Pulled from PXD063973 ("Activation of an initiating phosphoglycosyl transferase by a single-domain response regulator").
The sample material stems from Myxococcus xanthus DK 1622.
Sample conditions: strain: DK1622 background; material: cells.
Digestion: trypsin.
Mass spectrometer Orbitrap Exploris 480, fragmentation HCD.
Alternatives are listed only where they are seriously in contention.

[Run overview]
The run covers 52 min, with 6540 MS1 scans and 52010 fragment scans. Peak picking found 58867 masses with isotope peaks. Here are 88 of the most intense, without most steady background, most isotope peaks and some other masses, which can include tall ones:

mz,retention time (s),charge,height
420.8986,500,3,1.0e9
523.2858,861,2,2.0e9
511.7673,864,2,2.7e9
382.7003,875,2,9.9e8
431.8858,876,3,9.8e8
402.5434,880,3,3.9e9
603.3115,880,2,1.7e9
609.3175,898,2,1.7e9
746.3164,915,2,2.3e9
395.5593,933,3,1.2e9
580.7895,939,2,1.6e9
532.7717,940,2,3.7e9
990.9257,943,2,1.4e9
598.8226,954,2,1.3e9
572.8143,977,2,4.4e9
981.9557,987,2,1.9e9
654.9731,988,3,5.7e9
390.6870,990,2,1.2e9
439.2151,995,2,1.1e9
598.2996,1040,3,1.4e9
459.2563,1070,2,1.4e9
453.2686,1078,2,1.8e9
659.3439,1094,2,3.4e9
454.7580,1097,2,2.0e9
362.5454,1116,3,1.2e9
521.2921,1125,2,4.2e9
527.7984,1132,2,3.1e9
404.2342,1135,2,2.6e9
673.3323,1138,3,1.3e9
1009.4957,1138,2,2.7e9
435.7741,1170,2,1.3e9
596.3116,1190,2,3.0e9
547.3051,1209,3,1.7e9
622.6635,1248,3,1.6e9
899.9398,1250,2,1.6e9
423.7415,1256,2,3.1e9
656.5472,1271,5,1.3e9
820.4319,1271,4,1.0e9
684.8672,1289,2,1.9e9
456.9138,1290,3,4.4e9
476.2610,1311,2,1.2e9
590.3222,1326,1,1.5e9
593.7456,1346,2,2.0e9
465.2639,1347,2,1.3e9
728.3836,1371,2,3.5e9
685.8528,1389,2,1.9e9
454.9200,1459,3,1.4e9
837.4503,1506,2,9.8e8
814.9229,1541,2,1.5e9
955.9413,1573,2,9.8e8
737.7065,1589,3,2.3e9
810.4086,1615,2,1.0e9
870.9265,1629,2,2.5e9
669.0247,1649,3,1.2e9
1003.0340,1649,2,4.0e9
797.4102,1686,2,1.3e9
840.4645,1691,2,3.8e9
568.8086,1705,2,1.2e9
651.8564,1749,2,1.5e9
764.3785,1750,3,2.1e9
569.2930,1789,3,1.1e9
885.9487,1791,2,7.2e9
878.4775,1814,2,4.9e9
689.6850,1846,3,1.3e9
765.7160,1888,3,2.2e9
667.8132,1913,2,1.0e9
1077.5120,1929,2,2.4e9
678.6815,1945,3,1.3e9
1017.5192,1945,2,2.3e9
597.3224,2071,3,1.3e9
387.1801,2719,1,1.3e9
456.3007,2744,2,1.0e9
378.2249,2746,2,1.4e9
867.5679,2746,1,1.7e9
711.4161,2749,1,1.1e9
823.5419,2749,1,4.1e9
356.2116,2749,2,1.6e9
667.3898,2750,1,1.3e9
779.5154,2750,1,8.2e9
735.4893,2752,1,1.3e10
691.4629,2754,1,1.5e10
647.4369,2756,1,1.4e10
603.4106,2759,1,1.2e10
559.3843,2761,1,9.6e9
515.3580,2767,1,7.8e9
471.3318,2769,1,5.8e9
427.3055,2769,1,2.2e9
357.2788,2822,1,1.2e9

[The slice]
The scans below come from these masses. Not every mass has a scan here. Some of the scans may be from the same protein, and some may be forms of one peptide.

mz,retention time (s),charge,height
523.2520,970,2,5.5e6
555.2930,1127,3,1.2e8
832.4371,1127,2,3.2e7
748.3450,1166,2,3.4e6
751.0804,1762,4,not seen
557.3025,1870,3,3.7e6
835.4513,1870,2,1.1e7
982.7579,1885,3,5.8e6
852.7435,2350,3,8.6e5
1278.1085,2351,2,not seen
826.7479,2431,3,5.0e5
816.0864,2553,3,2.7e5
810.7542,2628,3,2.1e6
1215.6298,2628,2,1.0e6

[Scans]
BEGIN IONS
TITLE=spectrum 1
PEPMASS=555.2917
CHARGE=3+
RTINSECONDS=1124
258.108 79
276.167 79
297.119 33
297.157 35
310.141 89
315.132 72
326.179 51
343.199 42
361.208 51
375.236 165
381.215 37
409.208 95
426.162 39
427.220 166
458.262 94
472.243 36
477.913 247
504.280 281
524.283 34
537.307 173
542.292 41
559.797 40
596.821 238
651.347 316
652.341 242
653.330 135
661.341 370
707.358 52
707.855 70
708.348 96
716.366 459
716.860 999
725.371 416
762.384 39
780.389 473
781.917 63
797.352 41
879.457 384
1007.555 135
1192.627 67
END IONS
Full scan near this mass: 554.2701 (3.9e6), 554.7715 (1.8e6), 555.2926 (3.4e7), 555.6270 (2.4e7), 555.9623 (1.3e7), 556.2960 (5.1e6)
Assignments:
- y2, 276.167
- y3, 375.236
- y4, 504.280
- y5, 651.347
- y5++, 326.179
- y6, 780.389
- y7, 879.457
- y8, 1007.555
- y10, 1192.627
- y10++, 596.821
- y11++, 661.341
- y12++, 725.371
- y13++, 781.917
- b3, 343.199
- b4, 472.243
- y6-H2O, 762.384
- y9-NH3++, 559.797
- y11-H2O++, 652.341
- y12-H2O++, 716.366
- y12-NH3++, 716.860
- internal-QE, 258.108
- internal-QEG-H2O, 297.119
- internal-QEG, 315.132
Proposed sequence: TLQEGQKVEFEVTR, confident, 99%
From: Cold-shock protein CspD (cspD, Q1D6F1)

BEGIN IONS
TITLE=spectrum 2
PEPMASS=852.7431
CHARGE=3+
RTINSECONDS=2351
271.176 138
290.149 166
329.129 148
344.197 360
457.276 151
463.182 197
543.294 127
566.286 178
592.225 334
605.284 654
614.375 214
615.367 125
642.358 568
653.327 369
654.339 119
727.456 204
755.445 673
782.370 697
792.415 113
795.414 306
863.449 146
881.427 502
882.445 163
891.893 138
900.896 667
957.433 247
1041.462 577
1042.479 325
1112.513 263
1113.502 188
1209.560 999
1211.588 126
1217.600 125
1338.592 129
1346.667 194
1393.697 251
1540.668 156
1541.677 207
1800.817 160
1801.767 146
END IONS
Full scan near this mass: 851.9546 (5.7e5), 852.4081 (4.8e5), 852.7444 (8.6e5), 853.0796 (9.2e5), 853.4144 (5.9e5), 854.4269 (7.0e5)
Assignments:
- y2, 290.149
- y4, 566.286
- y5, 653.327
- y6, 782.370
- y7, 881.427
- y8, 1041.462
- y9, 1112.513
- y10, 1209.560
- y10++, 605.284
- y11, 1338.592
- y13, 1540.668
- y15++, 900.896
- y16++, 957.433
- b6, 543.294
- b7, 642.358
- b8, 755.445
- b12, 1217.600
- b13, 1346.667
- y15-H2O++, 891.893
- a8, 727.456
- internal-PAC[Carbamidomethyl], 329.129
- internal-PFV, 344.197
- internal-PYSD, 463.182
- internal-PYSDE, 592.225
- y13 isotope, 1541.677
Proposed sequence: AGGLPFVLPYSDEPAC[Carbamidomethyl]VESYLDR via the M+1 peak, confident, 99%
From: Class I glutamine amidotransferase family protein (MXAN_5086, Q1D283)

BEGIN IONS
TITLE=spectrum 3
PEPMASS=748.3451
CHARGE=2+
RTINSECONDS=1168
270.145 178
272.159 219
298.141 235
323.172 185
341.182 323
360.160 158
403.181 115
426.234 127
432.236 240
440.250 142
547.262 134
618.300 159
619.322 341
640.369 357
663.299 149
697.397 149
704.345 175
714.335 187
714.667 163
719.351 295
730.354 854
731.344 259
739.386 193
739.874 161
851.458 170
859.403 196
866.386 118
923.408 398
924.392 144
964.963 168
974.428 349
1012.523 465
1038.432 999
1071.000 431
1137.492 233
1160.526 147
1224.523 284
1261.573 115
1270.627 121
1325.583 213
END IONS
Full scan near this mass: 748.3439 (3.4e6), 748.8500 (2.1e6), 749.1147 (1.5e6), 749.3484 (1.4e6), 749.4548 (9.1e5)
Assignments:
- y3, 432.236
- y4, 547.262
- y5, 618.300
- y6, 719.351
- y7, 866.386
- y8, 923.408
- y9, 1038.432
- y10, 1137.492
- y11, 1224.523
- y12, 1325.583
- y12++, 663.299
- b3, 272.159
- y8-CH4SO, 859.403
- y9-CH4SO, 974.428
- y12-CH4SO, 1261.573
- b4-H2O, 341.182
- b5-H2O, 440.250
- internal-TSVD, 403.181
Proposed sequence: AVTSVDGM[Oxidation]TADWAR, confident, 99%
From: GMP synthase [glutamine-hydrolyzing] (guaA, Q1D5W6)

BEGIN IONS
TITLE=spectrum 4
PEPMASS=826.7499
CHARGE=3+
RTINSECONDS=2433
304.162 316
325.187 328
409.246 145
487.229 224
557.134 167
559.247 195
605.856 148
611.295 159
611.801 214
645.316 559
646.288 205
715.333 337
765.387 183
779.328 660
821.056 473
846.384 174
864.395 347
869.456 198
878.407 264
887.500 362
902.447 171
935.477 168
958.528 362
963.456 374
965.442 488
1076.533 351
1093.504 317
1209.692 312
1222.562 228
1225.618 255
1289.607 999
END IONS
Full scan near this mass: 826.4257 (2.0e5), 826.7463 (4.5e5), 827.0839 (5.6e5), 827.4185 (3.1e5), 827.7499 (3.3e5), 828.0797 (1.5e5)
Assignments:
- y2, 304.162
- y7, 779.328
- y8, 878.407
- y9, 965.442
- y10, 1093.504
- y12, 1289.607
- y12++, 645.316
- b5, 646.288
- b7, 864.395
- b8, 963.456
- b9, 1076.533
- y5-CH4SO, 559.247
- y12-CH4SO, 1225.618
- b7-H2O, 846.384
- internal-PVQ, 325.187
Proposed sequence: EVW[Dioxidation]QAFAVLLPVQSVGVM[Oxidation]GDER, unlikely, 35% or anything else, likely, 65%
From: GMP synthase [glutamine-hydrolyzing] (guaA, Q1D5W6), if the peptide is right

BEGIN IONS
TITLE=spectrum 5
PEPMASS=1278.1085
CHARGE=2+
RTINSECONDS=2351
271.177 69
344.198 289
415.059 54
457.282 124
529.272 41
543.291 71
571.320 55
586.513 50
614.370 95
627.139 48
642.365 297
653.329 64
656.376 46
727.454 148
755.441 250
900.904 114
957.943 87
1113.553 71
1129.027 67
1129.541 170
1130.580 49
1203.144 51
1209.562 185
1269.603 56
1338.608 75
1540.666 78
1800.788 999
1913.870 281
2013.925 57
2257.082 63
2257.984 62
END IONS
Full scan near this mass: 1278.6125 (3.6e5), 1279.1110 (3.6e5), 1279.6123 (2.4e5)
Assignments:
- y5, 653.329
- y10, 1209.562
- y11, 1338.608
- y13, 1540.666
- y15, 1800.788
- y15++, 900.904
- y16, 1913.870
- y19, 2257.082
- y19++, 1129.027
- b6, 543.291
- b7, 642.365
- a7, 614.370
- p-NH3++, 1269.603
- internal-PFV, 344.198
- internal-LPFV, 457.282
Proposed sequence: AGGLPFVLPYSDEPAC[Carbamidomethyl]VESYLDR, probable, 90%
From: Class I glutamine amidotransferase family protein (MXAN_5086, Q1D283)

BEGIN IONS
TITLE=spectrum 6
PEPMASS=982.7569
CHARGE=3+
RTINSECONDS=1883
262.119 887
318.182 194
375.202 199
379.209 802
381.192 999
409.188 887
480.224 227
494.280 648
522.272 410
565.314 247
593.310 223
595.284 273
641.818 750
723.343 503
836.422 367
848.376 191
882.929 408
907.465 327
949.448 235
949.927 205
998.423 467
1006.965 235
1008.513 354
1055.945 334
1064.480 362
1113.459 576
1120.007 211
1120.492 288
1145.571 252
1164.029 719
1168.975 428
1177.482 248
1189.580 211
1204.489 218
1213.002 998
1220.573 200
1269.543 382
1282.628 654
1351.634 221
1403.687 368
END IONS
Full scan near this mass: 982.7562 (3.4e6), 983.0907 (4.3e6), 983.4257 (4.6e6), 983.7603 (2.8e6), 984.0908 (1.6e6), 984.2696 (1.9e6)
Assignments:
- y3, 379.209
- y14++, 848.376
- y18++, 1055.945
- y19++, 1113.459
- y20++, 1177.482
- y21++, 1213.002
- y22++, 1269.543
- b3, 262.119
- b4, 409.188
- b5, 522.272
- b6, 593.310
- y20-NH3++, 1168.975
- y21-NH3++, 1204.489
- a4, 381.192
- a5, 494.280
- a6, 565.314
- internal-GFI, 318.182
Proposed sequence: GFGFIAQDNGEDVFC[Trioxidation]HHTAINMDGFR, unlikely, 30% or anything else, likely, 70%
From: a variant or close relative of Cold-shock protein CspD (cspD, Q1D6F1), if the peptide is right

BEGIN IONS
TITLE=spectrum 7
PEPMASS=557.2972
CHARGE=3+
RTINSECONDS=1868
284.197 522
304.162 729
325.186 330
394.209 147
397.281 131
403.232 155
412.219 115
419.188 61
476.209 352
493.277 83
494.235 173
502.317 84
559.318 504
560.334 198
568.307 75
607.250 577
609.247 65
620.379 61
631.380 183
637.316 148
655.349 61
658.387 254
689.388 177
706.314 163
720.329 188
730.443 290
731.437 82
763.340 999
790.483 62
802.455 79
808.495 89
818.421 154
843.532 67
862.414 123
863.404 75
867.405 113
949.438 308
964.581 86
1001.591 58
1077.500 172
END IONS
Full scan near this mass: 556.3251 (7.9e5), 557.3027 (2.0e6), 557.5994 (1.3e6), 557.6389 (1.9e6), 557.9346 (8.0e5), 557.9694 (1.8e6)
Assignments:
- y2, 304.162
- y3, 419.188
- y4, 476.209
- y5, 607.250
- y6, 706.314
- y7, 763.340
- y8, 862.414
- y9, 949.438
- y10, 1077.500
- y12++, 637.316
- b3, 284.197
- b4, 397.281
- b8, 808.495
- b10, 964.581
- b8-H2O, 790.483
- internal-PVQ, 325.186
- internal-PVQS, 412.219
- internal-PVQSVG, 568.307
Proposed sequence: AVLLPVQSVGVMGDER, probable, 90%
From: GMP synthase [glutamine-hydrolyzing] (guaA, Q1D5W6)

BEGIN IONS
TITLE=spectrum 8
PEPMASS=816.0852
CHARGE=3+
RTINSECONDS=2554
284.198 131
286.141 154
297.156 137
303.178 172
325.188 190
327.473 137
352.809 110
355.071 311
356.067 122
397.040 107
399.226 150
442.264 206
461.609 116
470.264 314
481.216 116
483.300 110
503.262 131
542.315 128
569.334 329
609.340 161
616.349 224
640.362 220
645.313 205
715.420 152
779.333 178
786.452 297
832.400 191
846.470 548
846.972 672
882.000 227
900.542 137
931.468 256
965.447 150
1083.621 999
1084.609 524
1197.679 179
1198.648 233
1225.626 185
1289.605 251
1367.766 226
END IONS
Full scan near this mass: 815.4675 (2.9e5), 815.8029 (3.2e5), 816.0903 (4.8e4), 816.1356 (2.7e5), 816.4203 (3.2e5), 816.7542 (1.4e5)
Assignments:
- y7, 779.333
- y9, 965.447
- y12, 1289.605
- y12++, 645.313
- b7, 832.400
- b8, 931.468
- y12-CH4SO, 1225.626
Proposed sequence: EVWQAFAVLLPVQSVGVM[Oxidation]GDER, possible, 60% or anything else, possible, 40%
From: GMP synthase [glutamine-hydrolyzing] (guaA, Q1D5W6), if the peptide is right
Probable co-eluting peptide: GLDLAVIAPGAVGLNPSLAVLAEGAR, charge 3, m/z 815.47; its peaks: b3 286.141, y3 303.178, b4 399.226, b5 470.264, y5 503.262, b6 569.334, y8 786.452, y11 1083.621, y14 1367.766

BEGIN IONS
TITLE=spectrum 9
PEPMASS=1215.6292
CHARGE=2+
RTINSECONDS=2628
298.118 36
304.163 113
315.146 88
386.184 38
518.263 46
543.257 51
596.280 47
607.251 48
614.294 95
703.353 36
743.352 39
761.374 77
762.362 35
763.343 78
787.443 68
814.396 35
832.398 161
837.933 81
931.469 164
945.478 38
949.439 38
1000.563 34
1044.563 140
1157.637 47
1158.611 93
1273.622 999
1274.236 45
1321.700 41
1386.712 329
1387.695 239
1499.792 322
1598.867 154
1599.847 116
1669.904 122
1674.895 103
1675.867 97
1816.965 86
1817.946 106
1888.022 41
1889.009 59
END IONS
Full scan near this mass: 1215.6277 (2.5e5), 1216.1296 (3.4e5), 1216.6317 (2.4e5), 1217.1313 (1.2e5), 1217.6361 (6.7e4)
Relative to scan 7, the neutral mass is about 760.37 Da heavier. Recurring here: scan 7's y2, y5, y7 and y9. Moved by the same mass: scan 7's b3 to 1044.563 (b9 here), b4 to 1157.637 (b10 here).
Assignments:
- y2, 304.163
- y5, 607.251
- y7, 763.343
- y9, 949.439
- y12, 1273.622
- y13, 1386.712
- y14, 1499.792
- y15, 1598.867
- y16, 1669.904
- y17, 1816.965
- y18, 1888.022
- b4, 543.257
- b5, 614.294
- b6, 761.374
- b7, 832.398
- b8, 931.469
- b9, 1044.563
- b10, 1157.637
- b5-H2O, 596.280
- b6-H2O, 743.352
- b7-H2O, 814.396
- internal-WQ, 315.146
- internal-WQA, 386.184
Proposed sequence: EVWQAFAVLLPVQSVGVMGDER, confident, 99%
From: GMP synthase [glutamine-hydrolyzing] (guaA, Q1D5W6)

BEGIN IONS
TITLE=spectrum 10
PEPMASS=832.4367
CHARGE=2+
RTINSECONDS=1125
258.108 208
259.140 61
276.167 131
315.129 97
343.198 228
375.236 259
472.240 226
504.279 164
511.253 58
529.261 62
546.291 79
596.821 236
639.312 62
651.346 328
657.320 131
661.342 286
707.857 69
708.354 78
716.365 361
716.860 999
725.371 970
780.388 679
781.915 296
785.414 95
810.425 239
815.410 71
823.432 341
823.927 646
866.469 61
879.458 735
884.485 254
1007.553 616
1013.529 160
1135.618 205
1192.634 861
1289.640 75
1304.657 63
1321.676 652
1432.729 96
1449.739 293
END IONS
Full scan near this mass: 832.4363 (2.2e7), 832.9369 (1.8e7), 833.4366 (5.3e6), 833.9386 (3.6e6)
The same neutral mass as scan 1, at another charge and at about the same time. Recurring here: that scan's y6, y7, y8, y10, y10++, y11++, y12++ and y13++.
Assignments:
- y2, 276.167
- y3, 375.236
- y4, 504.279
- y5, 651.346
- y6, 780.388
- y7, 879.458
- y8, 1007.553
- y9, 1135.618
- y10, 1192.634
- y10++, 596.821
- y11, 1321.676
- y11++, 661.342
- y12, 1449.739
- y12++, 725.371
- y13++, 781.915
- b3, 343.198
- b4, 472.240
- b5, 529.261
- b6, 657.320
- b7, 785.414
- b8, 884.485
- b9, 1013.529
- b11, 1289.640
- y2-NH3, 259.140
- y11-NH3, 1304.657
- y12-H2O++, 716.365
- y12-NH3++, 716.860
- b5-H2O, 511.253
- b6-H2O, 639.312
- b8-H2O, 866.469
- p-H2O++, 823.432
- p-NH3++, 823.927
- internal-QE, 258.108
- internal-QEG, 315.129
Proposed sequence: TLQEGQKVEFEVTR, confident, 99%
From: Cold-shock protein CspD (cspD, Q1D6F1)

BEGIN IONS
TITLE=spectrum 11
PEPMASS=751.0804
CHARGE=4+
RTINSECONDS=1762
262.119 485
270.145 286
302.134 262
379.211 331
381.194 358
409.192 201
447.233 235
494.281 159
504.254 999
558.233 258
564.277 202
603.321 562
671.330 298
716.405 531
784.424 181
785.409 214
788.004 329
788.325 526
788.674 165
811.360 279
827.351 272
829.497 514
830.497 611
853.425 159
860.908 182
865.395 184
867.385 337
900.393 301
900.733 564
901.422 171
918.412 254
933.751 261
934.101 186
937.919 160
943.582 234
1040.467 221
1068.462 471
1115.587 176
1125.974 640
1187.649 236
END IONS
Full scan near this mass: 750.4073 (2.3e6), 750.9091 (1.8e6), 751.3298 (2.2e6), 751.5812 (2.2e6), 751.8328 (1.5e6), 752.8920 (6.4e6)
Assignments:
- y3, 379.211
- y9, 1040.467
- y13++, 811.360
- y14++, 860.908
- y15++, 918.412
- y19++, 1068.462
- y20++, 1125.974
- y22+++, 827.351
- b3, 262.119
- b4, 409.192
- b5-H2O, 504.254
- a4, 381.194
Proposed sequence: GFGFLTQDGGGEDVFC[Carbamidomethyl]HHTAINM[Oxidation]DGFR, possible, 60% or GFGFITQDGGGEDVFC[Carbamidomethyl]HHTAINM[Oxidation]DGFR, unlikely, 30%
These differ only by I and L, which have the same mass.
From: Cold-shock protein CspD (cspD, Q1D6F1)

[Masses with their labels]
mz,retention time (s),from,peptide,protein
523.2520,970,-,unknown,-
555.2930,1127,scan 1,TLQEGQKVEFEVTR,cspD
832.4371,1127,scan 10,TLQEGQKVEFEVTR,cspD
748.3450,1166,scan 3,AVTSVDGM[Oxidation]TADWAR,guaA
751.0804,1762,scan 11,GFGFLTQDGGGEDVFC[Carbamidomethyl]HHTAINM[Oxidation]DGFR (I or L uncertain),cspD
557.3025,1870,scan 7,AVLLPVQSVGVMGDER,guaA
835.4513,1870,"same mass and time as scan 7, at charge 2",AVLLPVQSVGVMGDER,guaA
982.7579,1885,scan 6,GFGFIAQDNGEDVFC[Trioxidation]HHTAINMDGFR (only a guess),"a variant or close relative of cspD, if the peptide is right"
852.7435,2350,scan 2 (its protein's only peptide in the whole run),AGGLPFVLPYSDEPAC[Carbamidomethyl]VESYLDR via the M+1 peak,Class I glutamine amidotransferase family protein (Q1D283) (rests on one peptide)
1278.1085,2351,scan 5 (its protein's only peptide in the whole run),AGGLPFVLPYSDEPAC[Carbamidomethyl]VESYLDR,Class I glutamine amidotransferase family protein (Q1D283) (rests on one peptide)
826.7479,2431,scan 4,EVW[Dioxidation]QAFAVLLPVQSVGVM[Oxidation]GDER (only a guess),"guaA, if the peptide is right"
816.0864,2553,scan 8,EVWQAFAVLLPVQSVGVM[Oxidation]GDER (uncertain),"guaA, if the peptide is right"
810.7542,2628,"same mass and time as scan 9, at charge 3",EVWQAFAVLLPVQSVGVMGDER,guaA
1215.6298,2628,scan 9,EVWQAFAVLLPVQSVGVMGDER,guaA

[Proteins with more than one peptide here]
- Scans 1, 10 and 11: 2 peptides of Cold-shock protein CspD (cspD, Q1D6F1). These scans cover residues 14-54 of its 67 residues. Scan 6 may belong here too.
- Scans 3, 7 and 9: 3 peptides of GMP synthase [glutamine-hydrolyzing] (guaA, Q1D5W6). These scans cover residues 435-456 and 466-479 of its 517 residues. Scans 4 and 8 may belong here too.